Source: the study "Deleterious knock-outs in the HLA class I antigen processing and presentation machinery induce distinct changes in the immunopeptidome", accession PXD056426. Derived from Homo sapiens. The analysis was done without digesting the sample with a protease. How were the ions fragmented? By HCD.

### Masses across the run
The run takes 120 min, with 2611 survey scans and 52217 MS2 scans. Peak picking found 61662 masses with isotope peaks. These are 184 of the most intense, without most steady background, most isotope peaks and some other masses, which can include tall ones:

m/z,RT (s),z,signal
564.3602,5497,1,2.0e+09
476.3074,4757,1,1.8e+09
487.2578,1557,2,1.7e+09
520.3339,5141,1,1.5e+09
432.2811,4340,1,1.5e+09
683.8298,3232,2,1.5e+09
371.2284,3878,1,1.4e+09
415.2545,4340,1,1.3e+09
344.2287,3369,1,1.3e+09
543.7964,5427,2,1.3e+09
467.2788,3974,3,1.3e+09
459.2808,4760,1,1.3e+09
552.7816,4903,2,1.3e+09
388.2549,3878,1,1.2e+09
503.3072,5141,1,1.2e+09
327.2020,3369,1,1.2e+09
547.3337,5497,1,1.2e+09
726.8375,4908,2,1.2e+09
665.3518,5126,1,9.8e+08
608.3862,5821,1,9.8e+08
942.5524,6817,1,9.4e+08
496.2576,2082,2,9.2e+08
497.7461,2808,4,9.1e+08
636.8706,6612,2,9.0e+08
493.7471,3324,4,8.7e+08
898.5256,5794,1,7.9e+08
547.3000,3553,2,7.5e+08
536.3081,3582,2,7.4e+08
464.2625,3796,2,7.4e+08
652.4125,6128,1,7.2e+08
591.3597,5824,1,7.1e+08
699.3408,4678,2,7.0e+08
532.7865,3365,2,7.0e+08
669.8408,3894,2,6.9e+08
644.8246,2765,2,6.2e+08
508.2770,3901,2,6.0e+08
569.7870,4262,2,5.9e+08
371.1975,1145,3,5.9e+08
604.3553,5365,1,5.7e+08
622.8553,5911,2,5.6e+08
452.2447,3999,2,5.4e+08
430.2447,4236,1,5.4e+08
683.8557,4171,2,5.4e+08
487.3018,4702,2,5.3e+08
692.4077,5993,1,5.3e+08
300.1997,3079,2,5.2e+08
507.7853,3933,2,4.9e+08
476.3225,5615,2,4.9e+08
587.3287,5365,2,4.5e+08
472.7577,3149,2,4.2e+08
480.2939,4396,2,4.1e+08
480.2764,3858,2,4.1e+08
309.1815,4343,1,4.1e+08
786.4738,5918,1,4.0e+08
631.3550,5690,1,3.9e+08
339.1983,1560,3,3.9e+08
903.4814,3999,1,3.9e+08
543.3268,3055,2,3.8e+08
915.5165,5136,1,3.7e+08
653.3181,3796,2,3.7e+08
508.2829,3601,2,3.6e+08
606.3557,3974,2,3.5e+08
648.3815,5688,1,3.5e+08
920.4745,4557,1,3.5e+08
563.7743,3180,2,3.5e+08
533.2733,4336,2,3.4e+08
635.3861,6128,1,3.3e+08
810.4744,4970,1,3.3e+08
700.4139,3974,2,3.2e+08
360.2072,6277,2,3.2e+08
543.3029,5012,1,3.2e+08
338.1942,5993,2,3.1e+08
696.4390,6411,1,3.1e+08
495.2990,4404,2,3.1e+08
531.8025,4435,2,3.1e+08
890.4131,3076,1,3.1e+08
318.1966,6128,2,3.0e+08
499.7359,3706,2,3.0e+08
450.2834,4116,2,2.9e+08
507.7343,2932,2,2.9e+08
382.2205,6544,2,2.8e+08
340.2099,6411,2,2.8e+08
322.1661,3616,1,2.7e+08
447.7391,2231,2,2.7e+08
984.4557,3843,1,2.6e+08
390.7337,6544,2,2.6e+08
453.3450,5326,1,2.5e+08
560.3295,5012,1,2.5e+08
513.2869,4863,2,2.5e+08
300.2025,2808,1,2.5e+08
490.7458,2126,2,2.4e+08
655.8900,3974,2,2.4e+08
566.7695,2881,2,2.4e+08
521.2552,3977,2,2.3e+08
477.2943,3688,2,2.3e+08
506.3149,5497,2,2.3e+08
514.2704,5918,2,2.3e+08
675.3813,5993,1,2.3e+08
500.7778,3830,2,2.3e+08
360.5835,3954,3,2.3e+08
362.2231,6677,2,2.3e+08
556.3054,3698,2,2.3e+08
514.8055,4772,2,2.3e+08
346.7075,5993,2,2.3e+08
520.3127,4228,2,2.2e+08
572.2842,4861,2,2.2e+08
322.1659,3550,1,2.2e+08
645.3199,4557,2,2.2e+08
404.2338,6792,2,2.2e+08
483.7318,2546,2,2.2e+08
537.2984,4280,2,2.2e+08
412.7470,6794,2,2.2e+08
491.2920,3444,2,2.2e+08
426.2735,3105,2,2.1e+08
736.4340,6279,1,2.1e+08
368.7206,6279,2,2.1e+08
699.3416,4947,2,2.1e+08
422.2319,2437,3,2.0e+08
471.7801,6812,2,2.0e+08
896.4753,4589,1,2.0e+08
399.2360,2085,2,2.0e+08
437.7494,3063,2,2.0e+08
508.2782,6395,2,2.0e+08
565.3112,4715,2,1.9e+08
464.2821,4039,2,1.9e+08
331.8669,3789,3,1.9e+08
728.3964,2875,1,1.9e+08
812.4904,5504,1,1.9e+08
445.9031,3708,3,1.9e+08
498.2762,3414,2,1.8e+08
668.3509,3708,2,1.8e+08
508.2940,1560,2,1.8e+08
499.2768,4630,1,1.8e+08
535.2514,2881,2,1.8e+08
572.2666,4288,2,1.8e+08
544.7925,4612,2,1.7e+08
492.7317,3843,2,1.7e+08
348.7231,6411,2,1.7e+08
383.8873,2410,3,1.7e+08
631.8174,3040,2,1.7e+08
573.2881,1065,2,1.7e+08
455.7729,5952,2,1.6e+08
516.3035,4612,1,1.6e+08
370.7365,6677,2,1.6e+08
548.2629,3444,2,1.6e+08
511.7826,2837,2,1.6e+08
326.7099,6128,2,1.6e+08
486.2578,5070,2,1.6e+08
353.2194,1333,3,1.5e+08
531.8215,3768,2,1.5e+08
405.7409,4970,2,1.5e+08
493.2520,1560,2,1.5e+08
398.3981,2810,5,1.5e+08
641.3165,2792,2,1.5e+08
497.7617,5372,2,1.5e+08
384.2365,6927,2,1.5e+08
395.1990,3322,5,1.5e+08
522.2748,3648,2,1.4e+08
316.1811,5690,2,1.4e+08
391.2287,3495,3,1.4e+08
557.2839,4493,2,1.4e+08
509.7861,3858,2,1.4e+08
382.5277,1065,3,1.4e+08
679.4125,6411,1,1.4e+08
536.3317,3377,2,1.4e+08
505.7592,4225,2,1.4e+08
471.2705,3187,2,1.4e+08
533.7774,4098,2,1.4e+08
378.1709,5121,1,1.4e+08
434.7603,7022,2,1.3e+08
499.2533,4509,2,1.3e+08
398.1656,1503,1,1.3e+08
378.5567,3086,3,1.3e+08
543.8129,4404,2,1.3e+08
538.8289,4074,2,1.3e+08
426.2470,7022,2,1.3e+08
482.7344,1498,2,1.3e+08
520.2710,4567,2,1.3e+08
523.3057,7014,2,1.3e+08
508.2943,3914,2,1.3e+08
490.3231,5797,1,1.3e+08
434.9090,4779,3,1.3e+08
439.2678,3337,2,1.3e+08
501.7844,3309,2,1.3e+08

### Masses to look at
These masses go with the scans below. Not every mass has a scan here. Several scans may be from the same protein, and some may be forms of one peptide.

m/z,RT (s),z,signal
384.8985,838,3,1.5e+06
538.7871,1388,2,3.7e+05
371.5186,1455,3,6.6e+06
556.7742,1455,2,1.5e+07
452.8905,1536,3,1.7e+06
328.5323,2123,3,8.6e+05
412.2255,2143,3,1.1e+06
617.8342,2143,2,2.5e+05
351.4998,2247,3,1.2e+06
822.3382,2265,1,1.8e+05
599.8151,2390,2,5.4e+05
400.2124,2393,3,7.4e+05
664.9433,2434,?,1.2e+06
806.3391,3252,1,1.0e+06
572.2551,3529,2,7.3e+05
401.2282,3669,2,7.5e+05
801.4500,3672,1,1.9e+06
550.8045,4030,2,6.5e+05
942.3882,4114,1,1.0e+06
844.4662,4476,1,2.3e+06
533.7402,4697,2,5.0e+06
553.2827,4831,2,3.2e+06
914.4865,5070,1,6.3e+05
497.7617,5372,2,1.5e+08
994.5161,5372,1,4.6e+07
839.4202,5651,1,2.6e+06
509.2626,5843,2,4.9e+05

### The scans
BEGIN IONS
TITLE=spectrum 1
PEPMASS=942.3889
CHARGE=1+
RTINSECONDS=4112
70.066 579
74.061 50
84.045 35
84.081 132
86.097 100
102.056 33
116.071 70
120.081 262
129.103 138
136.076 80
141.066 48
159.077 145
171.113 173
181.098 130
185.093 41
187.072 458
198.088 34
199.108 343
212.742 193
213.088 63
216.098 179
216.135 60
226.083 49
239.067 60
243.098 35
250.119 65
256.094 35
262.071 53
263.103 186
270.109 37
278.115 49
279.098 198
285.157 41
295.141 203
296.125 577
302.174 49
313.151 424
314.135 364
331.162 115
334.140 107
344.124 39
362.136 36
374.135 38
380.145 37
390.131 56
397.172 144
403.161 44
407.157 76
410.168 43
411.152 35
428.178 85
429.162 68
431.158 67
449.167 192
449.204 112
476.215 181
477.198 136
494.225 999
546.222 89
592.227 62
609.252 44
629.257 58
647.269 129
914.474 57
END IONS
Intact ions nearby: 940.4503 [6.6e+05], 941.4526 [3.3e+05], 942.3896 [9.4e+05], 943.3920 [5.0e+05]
Possible peptides:
#1 GEFDPTNY, almost certain, 99%
What each peak is:
70.066 → P immonium
74.061 → T immonium
84.045 → E-H2O immonium
102.056 → E immonium
120.081 → F immonium
136.076 → Y immonium
159.077 → a2
171.113 → internal-PT-CO
181.098 → internal-PT-H2O
185.093 → internal-DP-CO
187.072 → b2
198.088 → internal-TN-H2O
199.108 → internal-PT
213.088 → internal-DP
216.098 → internal-TN
263.103 → internal-FD
278.115 → y2-H2O
295.141 → internal-PTN-H2O
296.125 → y2
313.151 → internal-PTN
314.135 → internal-DPT
334.140 → b3
397.172 → y3
428.178 → internal-DPTN
431.158 → b4-H2O
449.167 → b4
476.215 → y4-H2O
477.198 → y4-NH3
494.225 → y4
546.222 → b5
592.227 → y5-NH3
609.252 → y5
629.257 → b6-H2O
647.269 → b6

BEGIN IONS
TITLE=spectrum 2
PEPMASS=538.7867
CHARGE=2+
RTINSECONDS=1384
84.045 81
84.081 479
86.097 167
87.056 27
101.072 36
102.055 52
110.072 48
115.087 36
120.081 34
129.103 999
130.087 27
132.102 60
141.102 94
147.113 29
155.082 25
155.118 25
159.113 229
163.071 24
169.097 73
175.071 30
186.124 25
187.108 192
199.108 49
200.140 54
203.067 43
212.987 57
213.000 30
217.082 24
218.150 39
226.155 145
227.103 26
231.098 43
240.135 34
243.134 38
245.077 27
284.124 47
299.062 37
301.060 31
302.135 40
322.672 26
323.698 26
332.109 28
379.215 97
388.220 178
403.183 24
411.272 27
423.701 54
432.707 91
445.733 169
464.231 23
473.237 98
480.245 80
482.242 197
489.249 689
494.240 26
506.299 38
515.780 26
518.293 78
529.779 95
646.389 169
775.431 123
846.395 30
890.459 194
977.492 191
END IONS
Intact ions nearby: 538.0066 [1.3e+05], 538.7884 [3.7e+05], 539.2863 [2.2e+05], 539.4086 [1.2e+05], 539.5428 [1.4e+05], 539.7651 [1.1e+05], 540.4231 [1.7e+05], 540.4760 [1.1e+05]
Possible peptides:
#1 VSDEKRTEL, almost certain, 99%
What each peak is:
84.045 → E-H2O immonium
84.081 → K-NH3 immonium
86.097 → L/I immonium
102.055 → E immonium
132.102 → y1
159.113 → a2
169.097 → b2-H2O
175.071 → internal-SD-CO
187.108 → b2
203.067 → internal-SD
217.082 → internal-DE-CO
231.098 → internal-TE
243.134 → y2-H2O
245.077 → internal-DE
284.124 → b3-H2O
302.135 → b3
323.698 → y5++
332.109 → internal-SDE
379.215 → y6-H2O++
388.220 → y6++
445.733 → y7++
464.231 → b8-H2O++
473.237 → b8++
480.245 → y8-H2O++
489.249 → y8++
518.293 → y4
529.779 → precursor-H2O++
646.389 → y5
775.431 → y6
890.459 → y7
977.492 → y8

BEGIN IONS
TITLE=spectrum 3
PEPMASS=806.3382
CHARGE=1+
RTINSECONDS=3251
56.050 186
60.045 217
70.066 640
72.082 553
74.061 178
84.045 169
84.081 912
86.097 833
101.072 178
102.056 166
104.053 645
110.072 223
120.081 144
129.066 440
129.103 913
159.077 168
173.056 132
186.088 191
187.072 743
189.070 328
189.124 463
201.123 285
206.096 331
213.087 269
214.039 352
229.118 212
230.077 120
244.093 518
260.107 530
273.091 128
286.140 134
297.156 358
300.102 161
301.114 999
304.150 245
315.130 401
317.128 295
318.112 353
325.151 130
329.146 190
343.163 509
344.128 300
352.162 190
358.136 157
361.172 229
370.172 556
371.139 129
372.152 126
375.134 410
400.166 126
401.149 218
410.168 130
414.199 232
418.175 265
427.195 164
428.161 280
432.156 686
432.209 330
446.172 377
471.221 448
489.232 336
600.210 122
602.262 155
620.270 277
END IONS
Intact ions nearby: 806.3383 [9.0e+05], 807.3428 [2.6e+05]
Possible peptides:
#1 GEMGAGDGL, almost certain, 99%
What each peak is:
84.045 → E-H2O immonium
86.097 → L/I immonium
102.056 → E immonium
104.053 → M immonium
159.077 → a2
186.088 → internal-GAG
187.072 → b2
189.124 → y2
230.077 → internal-GDG
244.093 → internal-AGD
260.107 → internal-MGA
286.140 → y3-H2O
301.114 → internal-GAGD
304.150 → y3
317.128 → internal-MGAG
318.112 → b3
343.163 → y4-H2O
361.172 → y4
375.134 → b4
414.199 → y5-H2O
418.175 → a5
428.161 → b5-H2O
432.209 → y5
446.172 → b5
471.221 → y6-H2O
489.232 → y6
600.210 → b7-H2O
602.262 → y7-H2O
620.270 → y7

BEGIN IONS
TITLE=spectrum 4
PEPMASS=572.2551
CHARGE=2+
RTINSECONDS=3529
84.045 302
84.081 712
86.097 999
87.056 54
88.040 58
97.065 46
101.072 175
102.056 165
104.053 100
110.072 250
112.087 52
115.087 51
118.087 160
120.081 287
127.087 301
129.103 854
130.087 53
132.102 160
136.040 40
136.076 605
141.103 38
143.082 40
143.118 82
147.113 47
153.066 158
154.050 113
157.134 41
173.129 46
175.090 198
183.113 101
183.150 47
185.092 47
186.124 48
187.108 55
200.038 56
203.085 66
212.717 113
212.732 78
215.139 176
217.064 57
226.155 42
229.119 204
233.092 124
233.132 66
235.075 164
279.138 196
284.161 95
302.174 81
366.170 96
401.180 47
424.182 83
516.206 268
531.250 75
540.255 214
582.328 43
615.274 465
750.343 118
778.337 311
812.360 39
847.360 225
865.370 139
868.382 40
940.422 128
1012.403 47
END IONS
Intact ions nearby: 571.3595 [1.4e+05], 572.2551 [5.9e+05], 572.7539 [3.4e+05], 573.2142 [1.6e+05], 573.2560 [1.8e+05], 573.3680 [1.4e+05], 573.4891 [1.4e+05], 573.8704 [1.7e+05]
Possible peptides:
#1 REDDVYSM[+15.9949]L, almost certain, 99%
What each peak is:
84.045 → E-H2O immonium
86.097 → L/I immonium
88.040 → D immonium
102.056 → E immonium
104.053 → M immonium
112.087 → R-NH3 immonium
132.102 → y1
136.076 → Y immonium
215.139 → y2-CH4SO
279.138 → y2
302.174 → y3-CH4SO
366.170 → y3
401.180 → b3
424.182 → b7-H2O++
516.206 → b4
540.255 → precursor-CH4SO++
615.274 → b5
750.343 → a6
778.337 → b6
847.360 → b7-H2O
865.370 → b7
1012.403 → b8

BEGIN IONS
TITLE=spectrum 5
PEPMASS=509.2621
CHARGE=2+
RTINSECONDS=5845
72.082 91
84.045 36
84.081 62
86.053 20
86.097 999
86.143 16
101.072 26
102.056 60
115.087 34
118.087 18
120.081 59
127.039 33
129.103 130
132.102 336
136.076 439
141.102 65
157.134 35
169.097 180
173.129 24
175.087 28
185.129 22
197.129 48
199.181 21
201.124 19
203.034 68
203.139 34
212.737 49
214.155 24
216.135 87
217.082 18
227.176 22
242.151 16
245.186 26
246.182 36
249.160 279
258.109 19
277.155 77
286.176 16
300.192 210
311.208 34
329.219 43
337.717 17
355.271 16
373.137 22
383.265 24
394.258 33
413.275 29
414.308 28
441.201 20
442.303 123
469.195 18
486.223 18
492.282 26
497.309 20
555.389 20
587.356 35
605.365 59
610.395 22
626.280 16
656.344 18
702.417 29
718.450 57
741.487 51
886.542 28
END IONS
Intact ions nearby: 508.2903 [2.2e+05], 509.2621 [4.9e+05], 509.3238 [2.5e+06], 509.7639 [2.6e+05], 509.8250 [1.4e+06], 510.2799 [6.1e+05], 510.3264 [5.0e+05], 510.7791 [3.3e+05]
Possible peptides:
#1 QEDLASEIL, more likely than not, 70%
What each peak is:
84.045 → E-H2O immonium
86.097 → L/I immonium
101.072 → a1
102.056 → E immonium
132.102 → y1
227.176 → y2-H2O
245.186 → y2
258.109 → b2
373.137 → b3
469.195 → b4-NH3
486.223 → b4
626.280 → b6-H2O

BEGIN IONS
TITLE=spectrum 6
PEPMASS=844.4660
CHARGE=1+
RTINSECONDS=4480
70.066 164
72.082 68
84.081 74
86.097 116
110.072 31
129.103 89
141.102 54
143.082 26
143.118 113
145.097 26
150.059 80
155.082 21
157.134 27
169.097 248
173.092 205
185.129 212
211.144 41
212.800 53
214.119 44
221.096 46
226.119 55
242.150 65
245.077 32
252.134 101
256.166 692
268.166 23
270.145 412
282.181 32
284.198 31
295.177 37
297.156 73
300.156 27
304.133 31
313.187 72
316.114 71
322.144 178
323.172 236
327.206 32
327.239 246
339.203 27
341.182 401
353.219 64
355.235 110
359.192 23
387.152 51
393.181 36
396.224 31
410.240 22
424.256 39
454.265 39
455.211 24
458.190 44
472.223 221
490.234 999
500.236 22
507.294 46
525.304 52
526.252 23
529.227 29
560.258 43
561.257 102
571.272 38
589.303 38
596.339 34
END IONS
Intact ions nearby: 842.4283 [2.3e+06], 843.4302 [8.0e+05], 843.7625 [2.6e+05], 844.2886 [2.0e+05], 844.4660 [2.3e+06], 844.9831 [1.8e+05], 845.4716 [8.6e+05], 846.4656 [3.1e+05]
Possible peptides:
#1 IAAVPATAM, almost certain, 99%
What each peak is:
70.066 → P immonium
72.082 → V immonium
86.097 → L/I immonium
141.102 → internal-PA-CO
143.082 → internal-AA
145.097 → internal-AT-CO
150.059 → y1
155.082 → internal-AT-H2O
157.134 → a2
169.097 → internal-PA
173.092 → internal-AT
185.129 → b2
221.096 → y2
242.150 → internal-AAV
252.134 → internal-PAT-H2O
256.166 → b3
268.166 → internal-AVP
270.145 → internal-PAT
304.133 → y3-H2O
322.144 → y3
327.239 → a4
339.203 → internal-AAVP
341.182 → internal-PATA
355.235 → b4
393.181 → y4
472.223 → y5-H2O
490.234 → y5
589.303 → y6

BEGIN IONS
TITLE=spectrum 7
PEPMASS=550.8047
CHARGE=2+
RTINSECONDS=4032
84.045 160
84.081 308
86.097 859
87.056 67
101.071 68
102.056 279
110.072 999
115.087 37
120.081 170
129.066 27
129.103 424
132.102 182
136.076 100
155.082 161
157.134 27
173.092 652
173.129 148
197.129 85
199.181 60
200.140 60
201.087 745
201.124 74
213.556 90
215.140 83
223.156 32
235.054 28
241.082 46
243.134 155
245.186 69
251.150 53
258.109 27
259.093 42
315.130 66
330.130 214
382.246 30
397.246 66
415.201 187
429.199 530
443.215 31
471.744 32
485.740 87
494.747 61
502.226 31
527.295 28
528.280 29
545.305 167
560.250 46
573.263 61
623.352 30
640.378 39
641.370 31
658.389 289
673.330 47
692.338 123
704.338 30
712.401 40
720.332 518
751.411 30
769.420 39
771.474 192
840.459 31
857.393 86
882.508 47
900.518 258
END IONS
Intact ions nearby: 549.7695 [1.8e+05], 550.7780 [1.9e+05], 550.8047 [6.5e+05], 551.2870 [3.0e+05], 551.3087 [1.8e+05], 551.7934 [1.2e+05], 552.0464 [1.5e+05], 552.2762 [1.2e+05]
Possible peptides:
#1 AEEILRQEL, almost certain, 99%
What each peak is:
84.045 → E-H2O immonium
86.097 → L/I immonium
101.071 → Q immonium
102.056 → E immonium
132.102 → y1
173.092 → a2
201.087 → b2
241.082 → internal-EE-H2O
243.134 → y2-H2O
258.109 → internal-QE
259.093 → internal-EE
330.130 → b3
443.215 → b4
527.295 → y4-H2O
528.280 → y4-NH3
545.305 → y4
640.378 → y5-H2O
658.389 → y5
712.401 → b6
771.474 → y6
840.459 → b7
882.508 → y7-H2O
900.518 → y7

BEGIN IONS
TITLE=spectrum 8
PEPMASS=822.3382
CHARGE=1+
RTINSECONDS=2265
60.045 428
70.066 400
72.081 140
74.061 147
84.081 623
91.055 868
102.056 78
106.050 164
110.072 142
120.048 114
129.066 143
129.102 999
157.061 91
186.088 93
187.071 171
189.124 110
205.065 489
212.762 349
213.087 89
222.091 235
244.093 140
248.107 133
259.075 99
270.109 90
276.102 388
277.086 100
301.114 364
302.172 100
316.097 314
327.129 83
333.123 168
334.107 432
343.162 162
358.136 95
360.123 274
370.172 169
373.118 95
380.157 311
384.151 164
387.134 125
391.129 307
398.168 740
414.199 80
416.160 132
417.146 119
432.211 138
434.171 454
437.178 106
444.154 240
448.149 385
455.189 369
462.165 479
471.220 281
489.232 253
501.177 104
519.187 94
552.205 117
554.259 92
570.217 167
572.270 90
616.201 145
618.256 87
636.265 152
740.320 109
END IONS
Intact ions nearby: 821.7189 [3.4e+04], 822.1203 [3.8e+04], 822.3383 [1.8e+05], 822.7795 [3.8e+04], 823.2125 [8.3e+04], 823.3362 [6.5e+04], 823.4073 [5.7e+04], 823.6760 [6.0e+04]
Compared with scan 3, this peptide measures about 16.00 Da heavier. Recurring here: scan 3's b2, y2, y5 and y6. Shifted by that mass: that scan's b3 to 334.107, b4 to 391.129, b5 to 462.165, y7 to 636.265.
Possible peptides:
#1 GEM[+15.9949]GAGDGL, almost certain, 99%
What each peak is:
102.056 → E immonium
186.088 → internal-GAG
187.071 → b2
189.124 → y2
244.093 → internal-AGD
270.109 → b3-CH4SO
276.102 → internal-M[+15.9949]GA
301.114 → internal-GAGD
327.129 → b4-CH4SO
333.123 → internal-M[+15.9949]GAG
334.107 → b3
343.162 → y4-H2O
373.118 → b4-H2O
391.129 → b4
398.168 → b5-CH4SO
414.199 → y5-H2O
432.211 → y5
434.171 → a5
444.154 → b5-H2O
455.189 → b6-CH4SO
462.165 → b5
471.220 → y6-H2O
489.232 → y6
501.177 → b6-H2O
519.187 → b6
570.217 → b7-CH4SO
572.270 → y7-CH4SO
616.201 → b7-H2O
618.256 → y7-H2O
636.265 → y7

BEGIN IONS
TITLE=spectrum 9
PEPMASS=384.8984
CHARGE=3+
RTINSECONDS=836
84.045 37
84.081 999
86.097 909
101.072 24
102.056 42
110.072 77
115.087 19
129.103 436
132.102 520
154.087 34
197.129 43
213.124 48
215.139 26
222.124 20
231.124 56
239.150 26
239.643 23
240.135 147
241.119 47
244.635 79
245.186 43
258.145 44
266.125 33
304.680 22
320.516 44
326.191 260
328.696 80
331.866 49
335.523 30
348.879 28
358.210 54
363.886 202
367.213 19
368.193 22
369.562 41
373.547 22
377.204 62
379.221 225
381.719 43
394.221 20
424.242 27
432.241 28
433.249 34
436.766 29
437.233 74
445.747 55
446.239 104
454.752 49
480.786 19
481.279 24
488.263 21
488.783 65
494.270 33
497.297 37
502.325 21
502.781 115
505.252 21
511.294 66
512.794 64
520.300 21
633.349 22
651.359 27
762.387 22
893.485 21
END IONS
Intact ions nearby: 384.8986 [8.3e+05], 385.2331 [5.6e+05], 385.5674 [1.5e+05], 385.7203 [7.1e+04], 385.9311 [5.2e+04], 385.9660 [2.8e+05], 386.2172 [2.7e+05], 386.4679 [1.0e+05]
Possible peptides:
#1 KEKHQKELL, almost certain, 99%
What each peak is:
84.045 → E-H2O immonium
84.081 → K-NH3 immonium
86.097 → L/I immonium
101.072 → Q immonium
102.056 → E immonium
110.072 → H immonium
132.102 → y1
240.135 → b2-H2O
241.119 → b2-NH3
245.186 → y2
258.145 → b2
266.125 → internal-HQ
379.221 → precursor-NH3+++
381.719 → b6-NH3++
394.221 → internal-KHQ
445.747 → b7-H2O++
446.239 → b7-NH3++
454.752 → b7++
502.325 → y4
502.781 → b8-NH3++
511.294 → b8++
512.794 → y8++
633.349 → b5-H2O
651.359 → b5

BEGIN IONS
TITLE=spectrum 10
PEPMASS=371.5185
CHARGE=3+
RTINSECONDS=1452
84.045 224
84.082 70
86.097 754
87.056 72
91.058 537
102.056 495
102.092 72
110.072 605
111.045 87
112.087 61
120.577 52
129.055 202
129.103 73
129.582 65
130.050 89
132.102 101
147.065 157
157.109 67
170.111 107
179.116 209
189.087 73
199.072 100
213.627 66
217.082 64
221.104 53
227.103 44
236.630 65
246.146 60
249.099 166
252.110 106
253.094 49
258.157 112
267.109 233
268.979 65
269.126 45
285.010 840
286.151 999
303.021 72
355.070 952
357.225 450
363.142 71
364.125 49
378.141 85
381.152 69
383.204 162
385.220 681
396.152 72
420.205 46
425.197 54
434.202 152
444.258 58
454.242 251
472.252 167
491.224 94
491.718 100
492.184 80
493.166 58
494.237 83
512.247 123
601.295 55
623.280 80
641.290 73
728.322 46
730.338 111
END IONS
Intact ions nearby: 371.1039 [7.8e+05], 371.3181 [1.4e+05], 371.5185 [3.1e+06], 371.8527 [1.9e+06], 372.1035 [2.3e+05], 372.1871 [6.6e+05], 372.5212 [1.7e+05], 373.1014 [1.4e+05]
Possible peptides:
#1 REVSEEHNL, almost certain, 99%
What each peak is:
84.045 → E-H2O immonium
86.097 → L/I immonium
87.056 → N immonium
102.056 → E immonium
110.072 → H immonium
112.087 → R-NH3 immonium
132.102 → y1
189.087 → internal-SE-CO
199.072 → internal-SE-H2O
217.082 → internal-SE
236.630 → b4++
246.146 → y2
249.099 → internal-EH-H2O
252.110 → internal-HN
258.157 → a2
267.109 → internal-EH
269.126 → b2-NH3
286.151 → b2
357.225 → a3
363.142 → internal-EHN-H2O
378.141 → internal-EEH-H2O
381.152 → internal-EHN
383.204 → y3
385.220 → b3
396.152 → internal-EEH
425.197 → b7-H2O++
434.202 → b7++
444.258 → a4
454.242 → b4-H2O
472.252 → b4
491.224 → b8++
494.237 → y4-H2O
512.247 → y4
601.295 → b5
623.280 → y5-H2O
641.290 → y5
728.322 → y6
730.338 → b6

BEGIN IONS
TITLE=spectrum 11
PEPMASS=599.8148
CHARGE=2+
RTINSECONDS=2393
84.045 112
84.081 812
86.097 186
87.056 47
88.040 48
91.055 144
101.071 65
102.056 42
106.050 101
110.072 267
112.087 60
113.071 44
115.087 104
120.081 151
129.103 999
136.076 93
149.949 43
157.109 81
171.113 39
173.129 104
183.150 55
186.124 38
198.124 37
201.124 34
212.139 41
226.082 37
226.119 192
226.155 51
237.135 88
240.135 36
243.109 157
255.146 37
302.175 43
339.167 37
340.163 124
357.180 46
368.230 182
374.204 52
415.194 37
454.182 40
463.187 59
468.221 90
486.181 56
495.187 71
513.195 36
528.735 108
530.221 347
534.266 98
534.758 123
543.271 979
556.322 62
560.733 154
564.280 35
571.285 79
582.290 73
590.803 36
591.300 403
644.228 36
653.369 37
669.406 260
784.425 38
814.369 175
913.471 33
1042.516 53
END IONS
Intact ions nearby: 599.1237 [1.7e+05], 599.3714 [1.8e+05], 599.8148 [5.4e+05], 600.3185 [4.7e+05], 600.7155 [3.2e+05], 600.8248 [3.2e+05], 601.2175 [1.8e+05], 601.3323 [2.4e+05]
Possible peptides:
#1 REEDVGQPRL, almost certain, 99%
What each peak is:
84.045 → E-H2O immonium
86.097 → L/I immonium
88.040 → D immonium
101.071 → Q immonium
102.056 → E immonium
112.087 → R-NH3 immonium
368.230 → y3-NH3
415.194 → b3
513.195 → b4-NH3
530.221 → b4
534.266 → b9++
590.803 → precursor-H2O++
591.300 → precursor-NH3++
669.406 → y6
784.425 → y7
814.369 → b7
913.471 → y8
1042.516 → y9

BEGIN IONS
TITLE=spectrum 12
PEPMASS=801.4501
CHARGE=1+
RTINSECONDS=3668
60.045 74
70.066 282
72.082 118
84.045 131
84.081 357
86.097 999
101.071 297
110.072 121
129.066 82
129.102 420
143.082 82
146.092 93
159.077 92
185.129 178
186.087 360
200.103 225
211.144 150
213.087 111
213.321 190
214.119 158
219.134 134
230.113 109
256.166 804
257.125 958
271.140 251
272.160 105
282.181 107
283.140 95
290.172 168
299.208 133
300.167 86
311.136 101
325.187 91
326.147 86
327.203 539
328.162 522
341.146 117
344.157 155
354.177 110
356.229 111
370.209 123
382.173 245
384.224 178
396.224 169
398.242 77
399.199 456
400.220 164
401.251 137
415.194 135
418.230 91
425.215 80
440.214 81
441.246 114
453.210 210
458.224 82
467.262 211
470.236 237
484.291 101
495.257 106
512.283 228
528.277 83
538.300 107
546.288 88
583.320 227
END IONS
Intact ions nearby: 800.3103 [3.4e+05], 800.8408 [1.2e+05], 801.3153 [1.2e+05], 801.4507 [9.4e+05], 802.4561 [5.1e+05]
Possible peptides:
#1 AAIAGQASL, almost certain, 99%
What each peak is:
60.045 → S immonium
84.045 → Q-NH3 immonium
86.097 → L/I immonium
101.071 → Q immonium
143.082 → b2
219.134 → y2
256.166 → b3
257.125 → internal-AGQ
272.160 → y3-H2O
290.172 → y3
299.208 → a4
327.203 → b4
328.162 → internal-AGQA
344.157 → internal-GQAS
356.229 → a5
370.209 → internal-IAGQ
384.224 → b5
400.220 → y4-H2O
418.230 → y4
458.224 → y5-NH3
484.291 → a6
495.257 → b6-NH3
512.283 → b6
528.277 → y6-H2O
546.288 → y6
583.320 → b7

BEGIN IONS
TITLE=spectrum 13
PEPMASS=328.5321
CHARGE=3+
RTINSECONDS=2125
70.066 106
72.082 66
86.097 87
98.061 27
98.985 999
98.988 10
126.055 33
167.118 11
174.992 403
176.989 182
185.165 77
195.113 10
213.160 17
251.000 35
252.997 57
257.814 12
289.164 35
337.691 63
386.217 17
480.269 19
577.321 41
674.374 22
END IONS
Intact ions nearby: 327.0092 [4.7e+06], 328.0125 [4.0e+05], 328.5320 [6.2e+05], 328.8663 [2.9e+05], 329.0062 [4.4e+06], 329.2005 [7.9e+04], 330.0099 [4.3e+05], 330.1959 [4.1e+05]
Possible peptides:
#1 VLPPPPRHA, almost certain, 99%
What each peak is:
70.066 → P immonium
72.082 → V immonium
86.097 → L/I immonium
185.165 → a2
213.160 → b2
257.814 → y7+++
289.164 → y5++
337.691 → y6++
386.217 → y7++
480.269 → y4
577.321 → y5
674.374 → y6

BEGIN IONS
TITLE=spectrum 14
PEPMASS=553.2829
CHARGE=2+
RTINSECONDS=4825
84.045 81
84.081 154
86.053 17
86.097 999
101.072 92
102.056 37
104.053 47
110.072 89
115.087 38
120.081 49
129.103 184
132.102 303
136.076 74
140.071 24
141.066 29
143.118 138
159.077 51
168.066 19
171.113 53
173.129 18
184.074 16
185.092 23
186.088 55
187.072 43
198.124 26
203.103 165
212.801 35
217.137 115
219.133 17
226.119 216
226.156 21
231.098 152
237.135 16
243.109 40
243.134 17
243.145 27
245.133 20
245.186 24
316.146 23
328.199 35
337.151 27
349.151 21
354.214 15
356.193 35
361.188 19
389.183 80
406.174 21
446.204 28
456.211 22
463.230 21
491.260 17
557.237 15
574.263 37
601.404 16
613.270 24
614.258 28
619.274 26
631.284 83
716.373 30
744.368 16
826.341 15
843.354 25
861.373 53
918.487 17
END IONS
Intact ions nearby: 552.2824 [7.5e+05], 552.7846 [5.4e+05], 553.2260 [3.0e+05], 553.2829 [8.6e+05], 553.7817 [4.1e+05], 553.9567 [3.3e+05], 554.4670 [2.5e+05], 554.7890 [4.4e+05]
Possible peptides:
#1 TEPQYGQGIL, almost certain, 99%
What each peak is:
84.045 → E-H2O immonium
86.097 → L/I immonium
101.072 → Q immonium
102.056 → E immonium
132.102 → y1
136.076 → Y immonium
143.118 → internal-GI-CO
171.113 → internal-GI
186.088 → internal-GQ
198.124 → internal-PQ-CO
203.103 → a2
226.119 → internal-PQ
231.098 → b2
243.109 → internal-GQG
245.186 → y2
349.151 → internal-QYG
356.193 → internal-GQGI
389.183 → internal-PQY
406.174 → internal-YGQG
446.204 → internal-PQYG
456.211 → b4
574.263 → internal-PQYGQ
619.274 → b5
631.284 → internal-PQYGQG
861.373 → b8

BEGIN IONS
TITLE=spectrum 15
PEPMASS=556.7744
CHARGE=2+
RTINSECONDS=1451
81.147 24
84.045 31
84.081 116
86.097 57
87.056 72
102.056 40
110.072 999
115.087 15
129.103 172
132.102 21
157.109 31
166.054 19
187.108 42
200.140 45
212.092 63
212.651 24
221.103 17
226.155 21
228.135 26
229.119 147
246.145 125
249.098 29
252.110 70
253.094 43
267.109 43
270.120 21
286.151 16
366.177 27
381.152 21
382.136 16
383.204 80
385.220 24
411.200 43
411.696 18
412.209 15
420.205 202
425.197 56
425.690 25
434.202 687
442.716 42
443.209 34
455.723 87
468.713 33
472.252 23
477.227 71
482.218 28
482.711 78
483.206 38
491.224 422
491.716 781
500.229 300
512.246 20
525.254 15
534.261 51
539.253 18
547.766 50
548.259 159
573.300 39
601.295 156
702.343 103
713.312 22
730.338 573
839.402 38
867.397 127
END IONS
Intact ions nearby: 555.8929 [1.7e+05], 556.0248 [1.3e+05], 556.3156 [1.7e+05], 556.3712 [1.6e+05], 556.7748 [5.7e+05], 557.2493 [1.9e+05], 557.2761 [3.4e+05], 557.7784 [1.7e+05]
The same neutral mass as scan 10, in a different charge state and at about the same time. Shared peaks include scan 10's b5, b6, b7++, b8++, y1, y2, y3 and y4.
Possible peptides:
#1 REVSEEHNL, almost certain, 99%
What each peak is:
84.045 → E-H2O immonium
86.097 → L/I immonium
87.056 → N immonium
102.056 → E immonium
110.072 → H immonium
132.102 → y1
187.108 → internal-VS
228.135 → y2-H2O
229.119 → y2-NH3
246.145 → y2
249.098 → internal-EH-H2O
252.110 → internal-HN
267.109 → internal-EH
286.151 → b2
366.177 → y3-NH3
381.152 → internal-EHN
383.204 → y3
385.220 → b3
425.197 → b7-H2O++
425.690 → b7-NH3++
434.202 → b7++
472.252 → b4
482.218 → b8-H2O++
482.711 → b8-NH3++
491.224 → b8++
512.246 → y4
547.766 → precursor-H2O++
548.259 → precursor-NH3++
573.300 → a5
601.295 → b5
702.343 → a6
713.312 → b6-NH3
730.338 → b6
839.402 → a7
867.397 → b7

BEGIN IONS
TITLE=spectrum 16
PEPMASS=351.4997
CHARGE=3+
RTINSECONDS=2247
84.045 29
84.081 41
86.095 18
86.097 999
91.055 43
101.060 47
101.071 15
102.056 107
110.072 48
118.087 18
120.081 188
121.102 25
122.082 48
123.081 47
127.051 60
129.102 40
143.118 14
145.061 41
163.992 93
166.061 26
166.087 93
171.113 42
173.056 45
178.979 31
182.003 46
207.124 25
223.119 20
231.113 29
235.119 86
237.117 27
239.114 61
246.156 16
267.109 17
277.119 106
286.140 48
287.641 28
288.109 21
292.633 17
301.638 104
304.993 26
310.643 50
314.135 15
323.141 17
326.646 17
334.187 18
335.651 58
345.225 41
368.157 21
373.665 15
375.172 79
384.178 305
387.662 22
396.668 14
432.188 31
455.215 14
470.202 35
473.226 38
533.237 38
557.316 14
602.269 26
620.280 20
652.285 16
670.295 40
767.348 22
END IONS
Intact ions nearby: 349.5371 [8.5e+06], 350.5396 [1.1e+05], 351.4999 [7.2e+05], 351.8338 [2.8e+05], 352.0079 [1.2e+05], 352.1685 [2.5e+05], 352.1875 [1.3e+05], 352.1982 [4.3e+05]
Possible peptides:
#1 IGDPHTHEF, almost certain, 99%
What each peak is:
84.045 → E-H2O immonium
86.097 → L/I immonium
102.056 → E immonium
110.072 → H immonium
120.081 → F immonium
143.118 → a2
145.061 → internal-GD-CO
166.087 → y1
171.113 → b2
173.056 → internal-GD
207.124 → internal-PH-CO
235.119 → internal-PH
239.114 → internal-HT
267.109 → internal-HE
277.119 → y2-H2O
286.140 → b3
326.646 → y5-H2O++
335.651 → y5++
368.157 → internal-THE
375.172 → y6-H2O++
384.178 → y6++
432.188 → y3
470.202 → y8++
473.226 → internal-PHTH
533.237 → y4
602.269 → internal-PHTHE
652.285 → y5-H2O
670.295 → y5
767.348 → y6

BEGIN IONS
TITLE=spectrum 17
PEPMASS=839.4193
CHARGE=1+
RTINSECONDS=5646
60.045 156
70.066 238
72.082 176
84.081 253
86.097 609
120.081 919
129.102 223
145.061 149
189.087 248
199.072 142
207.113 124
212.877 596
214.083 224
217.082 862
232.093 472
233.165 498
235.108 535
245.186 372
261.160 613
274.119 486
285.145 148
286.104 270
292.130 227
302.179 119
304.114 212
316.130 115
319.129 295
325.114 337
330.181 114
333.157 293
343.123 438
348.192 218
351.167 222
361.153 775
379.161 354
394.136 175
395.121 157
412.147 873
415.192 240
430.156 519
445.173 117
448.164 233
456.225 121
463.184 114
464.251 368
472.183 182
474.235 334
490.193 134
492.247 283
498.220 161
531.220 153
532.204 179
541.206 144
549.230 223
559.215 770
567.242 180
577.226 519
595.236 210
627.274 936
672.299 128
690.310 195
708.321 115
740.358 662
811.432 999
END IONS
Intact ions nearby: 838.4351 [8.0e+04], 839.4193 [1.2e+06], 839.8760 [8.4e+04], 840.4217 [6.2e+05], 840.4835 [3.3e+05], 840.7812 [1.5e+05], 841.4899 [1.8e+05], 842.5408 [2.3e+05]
Possible peptides:
#1 SESGSFLL, highly likely, 90%
What each peak is:
60.045 → a1
86.097 → L/I immonium
120.081 → F immonium
189.087 → a2
214.083 → internal-SGS-H2O
217.082 → b2
232.093 → internal-SGS
245.186 → y2
274.119 → internal-GSF-H2O
292.130 → internal-GSF
304.114 → b3
330.181 → internal-SFL-H2O
343.123 → b4-H2O
348.192 → internal-SFL
379.161 → internal-SGSF
430.156 → b5-H2O
448.164 → b5
567.242 → a6
577.226 → b6-H2O
595.236 → b6
690.310 → b7-H2O
708.321 → b7

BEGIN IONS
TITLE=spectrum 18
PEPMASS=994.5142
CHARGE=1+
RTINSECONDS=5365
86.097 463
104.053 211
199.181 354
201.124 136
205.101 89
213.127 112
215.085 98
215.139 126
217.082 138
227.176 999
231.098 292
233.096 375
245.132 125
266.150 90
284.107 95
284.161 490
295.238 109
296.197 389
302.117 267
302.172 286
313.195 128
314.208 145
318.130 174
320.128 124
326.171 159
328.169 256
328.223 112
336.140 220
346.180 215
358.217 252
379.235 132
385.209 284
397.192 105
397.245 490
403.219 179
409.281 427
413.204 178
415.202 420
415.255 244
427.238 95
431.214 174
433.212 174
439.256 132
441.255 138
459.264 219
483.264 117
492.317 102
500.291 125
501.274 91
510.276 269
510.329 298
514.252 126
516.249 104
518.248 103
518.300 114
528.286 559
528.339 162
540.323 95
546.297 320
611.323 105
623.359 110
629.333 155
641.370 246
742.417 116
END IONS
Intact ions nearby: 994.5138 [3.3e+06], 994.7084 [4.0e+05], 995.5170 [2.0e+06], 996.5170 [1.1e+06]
Possible peptides:
#1 LLMTSLTES, almost certain, 99%
What each peak is:
86.097 → L/I immonium
104.053 → M immonium
199.181 → a2
217.082 → y2-H2O
227.176 → b2
284.161 → internal-TSL-H2O
302.117 → internal-MTS-H2O
302.172 → internal-TSL
318.130 → y3-H2O
320.128 → internal-MTS
328.169 → internal-LMT-H2O
336.140 → y3
346.180 → internal-LMT
358.217 → b3
403.219 → internal-TSLT
431.214 → y4-H2O
433.212 → internal-LMTS
441.255 → b4-H2O
459.264 → b4
518.248 → y5-H2O
518.300 → a5
528.286 → b5-H2O
546.297 → b5
641.370 → b6-H2O
742.417 → b7-H2O

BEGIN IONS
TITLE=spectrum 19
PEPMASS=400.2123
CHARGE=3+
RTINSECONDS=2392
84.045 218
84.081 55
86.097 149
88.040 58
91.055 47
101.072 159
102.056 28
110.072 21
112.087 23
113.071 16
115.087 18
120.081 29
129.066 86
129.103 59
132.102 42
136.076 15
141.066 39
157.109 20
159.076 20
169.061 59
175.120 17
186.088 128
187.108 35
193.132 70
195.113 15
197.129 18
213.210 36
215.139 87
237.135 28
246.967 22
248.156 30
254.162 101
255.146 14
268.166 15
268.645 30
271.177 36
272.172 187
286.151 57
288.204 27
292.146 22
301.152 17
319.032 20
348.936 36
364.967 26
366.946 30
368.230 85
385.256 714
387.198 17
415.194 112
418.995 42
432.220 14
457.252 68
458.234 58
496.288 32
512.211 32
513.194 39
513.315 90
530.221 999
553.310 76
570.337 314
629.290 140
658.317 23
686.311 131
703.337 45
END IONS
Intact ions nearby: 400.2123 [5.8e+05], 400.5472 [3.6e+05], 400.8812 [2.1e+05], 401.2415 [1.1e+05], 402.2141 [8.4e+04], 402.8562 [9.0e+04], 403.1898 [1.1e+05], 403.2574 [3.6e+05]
Possible peptides:
#1 REEDVGQPRL, almost certain, 99%
What each peak is:
84.045 → E-H2O immonium
86.097 → L/I immonium
88.040 → D immonium
101.072 → Q immonium
102.056 → E immonium
112.087 → R-NH3 immonium
132.102 → y1
186.088 → internal-GQ
193.132 → y3++
254.162 → internal-PR
271.177 → y2-NH3
286.151 → b2
288.204 → y2
368.230 → y3-NH3
385.256 → y3
387.198 → a3
415.194 → b3
496.288 → y4-NH3
512.211 → b4-H2O
513.194 → b4-NH3
513.315 → y4
530.221 → b4
553.310 → y5-NH3
570.337 → y5
629.290 → b5
658.317 → a6
686.311 → b6

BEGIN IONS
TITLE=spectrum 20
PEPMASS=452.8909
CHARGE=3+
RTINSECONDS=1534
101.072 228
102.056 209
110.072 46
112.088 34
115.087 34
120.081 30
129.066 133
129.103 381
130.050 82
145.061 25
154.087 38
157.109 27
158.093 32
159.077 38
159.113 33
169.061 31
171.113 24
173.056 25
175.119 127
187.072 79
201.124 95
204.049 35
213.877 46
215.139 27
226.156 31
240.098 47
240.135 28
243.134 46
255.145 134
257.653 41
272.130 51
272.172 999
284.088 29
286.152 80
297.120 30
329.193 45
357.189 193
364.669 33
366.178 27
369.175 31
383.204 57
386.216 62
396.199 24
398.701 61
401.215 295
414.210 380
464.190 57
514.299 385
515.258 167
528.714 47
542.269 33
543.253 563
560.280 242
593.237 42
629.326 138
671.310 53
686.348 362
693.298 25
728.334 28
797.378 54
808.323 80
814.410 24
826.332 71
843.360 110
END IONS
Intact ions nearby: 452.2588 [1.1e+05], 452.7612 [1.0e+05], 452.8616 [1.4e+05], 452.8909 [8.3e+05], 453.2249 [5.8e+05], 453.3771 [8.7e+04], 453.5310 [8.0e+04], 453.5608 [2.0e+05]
Possible peptides:
#1 REAGEQGDIEPR, almost certain, 99%
What each peak is:
101.072 → Q immonium
102.056 → E immonium
112.088 → R-NH3 immonium
129.066 → internal-AG
145.061 → internal-GD-CO
157.109 → y1-H2O
158.093 → y1-NH3
159.077 → internal-GE-CO
169.061 → internal-GE-H2O
173.056 → internal-GD
175.119 → y1
187.072 → internal-GE
215.139 → internal-IE-CO
243.134 → internal-IE
255.145 → y2-NH3
257.653 → y4++
272.130 → b5++
272.172 → y2
286.152 → b2
329.193 → a3
357.189 → b3
364.669 → b7++
383.204 → y3-H2O
386.216 → a4
396.199 → b4-H2O
398.701 → y7-H2O++
401.215 → y3
414.210 → b4
514.299 → y4
515.258 → a5
543.253 → b5
629.326 → y5
671.310 → b6
686.348 → y6
728.334 → b7
797.378 → y7-NH3
814.410 → y7
826.332 → b8-NH3
843.360 → b8

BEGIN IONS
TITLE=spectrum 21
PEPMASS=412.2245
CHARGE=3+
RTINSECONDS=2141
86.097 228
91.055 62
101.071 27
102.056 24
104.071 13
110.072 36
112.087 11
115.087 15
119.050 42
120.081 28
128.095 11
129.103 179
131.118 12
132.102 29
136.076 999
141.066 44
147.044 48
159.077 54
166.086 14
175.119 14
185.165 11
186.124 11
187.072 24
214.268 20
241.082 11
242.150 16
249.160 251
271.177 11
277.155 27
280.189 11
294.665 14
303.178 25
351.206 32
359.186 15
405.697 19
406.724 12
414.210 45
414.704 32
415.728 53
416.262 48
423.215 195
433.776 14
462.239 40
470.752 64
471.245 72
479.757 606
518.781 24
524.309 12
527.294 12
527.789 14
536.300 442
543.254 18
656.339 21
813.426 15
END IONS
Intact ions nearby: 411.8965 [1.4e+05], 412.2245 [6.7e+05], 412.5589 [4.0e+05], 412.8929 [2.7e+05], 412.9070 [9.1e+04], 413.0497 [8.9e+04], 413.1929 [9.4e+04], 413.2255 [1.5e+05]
Possible peptides:
#1 YLQEREQRL, almost certain, 99%
What each peak is:
86.097 → L/I immonium
101.071 → Q immonium
102.056 → E immonium
112.087 → R-NH3 immonium
132.102 → y1
136.076 → Y immonium
242.150 → internal-LQ
249.160 → a2
271.177 → y2-NH3
277.155 → b2
351.206 → y5++
406.724 → y6-H2O++
414.210 → internal-QER
415.728 → y6++
416.262 → y3
470.752 → y7-H2O++
471.245 → y7-NH3++
479.757 → y7++
527.294 → y4-H2O
527.789 → y8-NH3++
536.300 → y8++
543.254 → internal-QERE
813.426 → y6-NH3

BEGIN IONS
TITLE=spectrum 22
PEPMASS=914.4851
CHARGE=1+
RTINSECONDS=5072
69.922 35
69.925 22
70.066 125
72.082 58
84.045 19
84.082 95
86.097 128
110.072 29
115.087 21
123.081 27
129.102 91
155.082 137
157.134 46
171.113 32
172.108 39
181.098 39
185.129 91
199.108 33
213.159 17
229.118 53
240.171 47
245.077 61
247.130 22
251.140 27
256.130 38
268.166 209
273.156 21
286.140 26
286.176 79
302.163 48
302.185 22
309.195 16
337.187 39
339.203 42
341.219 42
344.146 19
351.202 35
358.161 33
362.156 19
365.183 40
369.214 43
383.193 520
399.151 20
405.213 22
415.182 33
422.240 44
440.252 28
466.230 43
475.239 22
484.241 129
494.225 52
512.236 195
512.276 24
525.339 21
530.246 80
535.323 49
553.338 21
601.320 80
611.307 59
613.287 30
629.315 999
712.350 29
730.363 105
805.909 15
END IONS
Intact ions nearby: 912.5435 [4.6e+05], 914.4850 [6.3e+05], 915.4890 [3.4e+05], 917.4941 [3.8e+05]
Possible peptides:
#1 ALTPGLDEV, almost certain, 99%
What each peak is:
70.066 → P immonium
72.082 → V immonium
84.045 → E-H2O immonium
86.097 → L/I immonium
155.082 → internal-PG
157.134 → a2
171.113 → internal-GL
181.098 → internal-TP-H2O
185.129 → b2
199.108 → internal-TP
229.118 → y2-H2O
245.077 → internal-DE
247.130 → y2
256.130 → internal-TPG
268.166 → internal-PGL
286.140 → internal-GLD
286.176 → b3
344.146 → y3-H2O
358.161 → internal-LDE
362.156 → y3
369.214 → internal-LTPG
383.193 → internal-PGLD
415.182 → internal-GLDE
422.240 → b5-H2O
440.252 → b5
475.239 → y4
512.236 → internal-PGLDE
525.339 → a6
535.323 → b6-H2O
553.338 → b6
611.307 → y6-H2O
629.315 → y6
712.350 → y7-H2O
730.363 → y7

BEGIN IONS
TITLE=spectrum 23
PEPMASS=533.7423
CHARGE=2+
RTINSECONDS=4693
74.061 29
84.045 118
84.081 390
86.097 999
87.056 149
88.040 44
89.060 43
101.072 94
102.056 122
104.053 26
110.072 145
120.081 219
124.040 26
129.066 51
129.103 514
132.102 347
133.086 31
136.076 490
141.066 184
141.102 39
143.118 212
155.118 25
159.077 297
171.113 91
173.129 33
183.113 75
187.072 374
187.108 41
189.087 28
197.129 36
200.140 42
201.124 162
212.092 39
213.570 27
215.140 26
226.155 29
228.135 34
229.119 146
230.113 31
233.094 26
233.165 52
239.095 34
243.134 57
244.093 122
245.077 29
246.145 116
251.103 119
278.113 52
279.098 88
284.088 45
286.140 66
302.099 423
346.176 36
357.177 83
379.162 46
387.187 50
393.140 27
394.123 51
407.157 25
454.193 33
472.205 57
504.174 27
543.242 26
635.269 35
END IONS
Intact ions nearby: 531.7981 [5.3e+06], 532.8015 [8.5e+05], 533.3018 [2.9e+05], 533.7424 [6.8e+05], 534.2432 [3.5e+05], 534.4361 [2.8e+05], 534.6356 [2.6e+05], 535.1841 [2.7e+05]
Possible peptides:
#1 GEDLGADYNL, almost certain, 99%
What each peak is:
84.045 → E-H2O immonium
86.097 → L/I immonium
87.056 → N immonium
88.040 → D immonium
101.072 → internal-GA-CO
102.056 → E immonium
129.066 → internal-GA
132.102 → y1
136.076 → Y immonium
143.118 → internal-LG-CO
159.077 → a2
171.113 → internal-LG
187.072 → b2
228.135 → y2-H2O
229.119 → y2-NH3
244.093 → internal-GAD
245.077 → internal-ED
246.145 → y2
251.103 → internal-DY-CO
278.113 → internal-YN
279.098 → internal-DY
284.088 → b3-H2O
286.140 → internal-DLG
302.099 → b3
357.177 → internal-DLGA
393.140 → internal-DYN
407.157 → internal-GADY
454.193 → b5-H2O
472.205 → b5
543.242 → b6
635.269 → y6-NH3

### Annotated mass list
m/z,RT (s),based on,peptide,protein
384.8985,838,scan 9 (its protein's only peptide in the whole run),KEKHQKELL,RB1CC1 (rests on one peptide)
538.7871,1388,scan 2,VSDEKRTEL,DHX33
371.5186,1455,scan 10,REVSEEHNL,POLD2
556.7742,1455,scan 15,REVSEEHNL,POLD2
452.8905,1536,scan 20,REAGEQGDIEPR,G3BP1
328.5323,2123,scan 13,VLPPPPRHA,KCNH2
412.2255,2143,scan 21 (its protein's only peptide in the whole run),YLQEREQRL,SLC25A23 (rests on one peptide)
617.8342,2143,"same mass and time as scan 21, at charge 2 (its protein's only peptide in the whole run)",YLQEREQRL,SLC25A23 (rests on one peptide)
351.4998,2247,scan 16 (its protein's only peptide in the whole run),IGDPHTHEF,ATP8B2 (rests on one peptide)
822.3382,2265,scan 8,GEM[+15.9949]GAGDGL,CDC42SE1
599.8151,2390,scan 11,REEDVGQPRL,MVD
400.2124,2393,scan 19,REEDVGQPRL,MVD
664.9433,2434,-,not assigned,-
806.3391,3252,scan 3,GEMGAGDGL,CDC42SE1
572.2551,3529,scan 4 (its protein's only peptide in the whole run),REDDVYSM[+15.9949]L,CTDSPL (rests on one peptide)
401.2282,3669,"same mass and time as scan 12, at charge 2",AAIAGQASL,PATZ1
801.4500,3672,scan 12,AAIAGQASL,PATZ1
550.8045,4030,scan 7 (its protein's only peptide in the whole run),AEEILRQEL,TTC27 (rests on one peptide)
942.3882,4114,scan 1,GEFDPTNY,POLD2
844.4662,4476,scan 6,IAAVPATAM,FASN
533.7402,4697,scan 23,GEDLGADYNL,FASN
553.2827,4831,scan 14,TEPQYGQGIL,FASN
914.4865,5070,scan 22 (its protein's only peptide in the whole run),ALTPGLDEV,PAX2 (rests on one peptide)
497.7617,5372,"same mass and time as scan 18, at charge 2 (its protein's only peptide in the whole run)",LLMTSLTES,LRRN1 (rests on one peptide)
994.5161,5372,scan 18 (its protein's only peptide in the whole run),LLMTSLTES,LRRN1 (rests on one peptide)
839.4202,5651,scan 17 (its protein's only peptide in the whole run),SESGSFLL,ZNF385B (rests on one peptide)
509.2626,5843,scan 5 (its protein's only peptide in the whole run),QEDLASEIL (uncertain),"RAI1, if the peptide is right (rests on one peptide)"

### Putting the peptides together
- Scans 1, 10 and 15: 2 peptides of DNA polymerase delta subunit 2 (POLD2, P49005). These scans cover residues 109-117 and 297-304 of its 469 residues.
- Scans 6, 14 and 23: 3 peptides of Fatty acid synthase (FASN, P49327). These scans cover residues 457-465, 1363-1372 and 2455-2464 of its 2511 residues.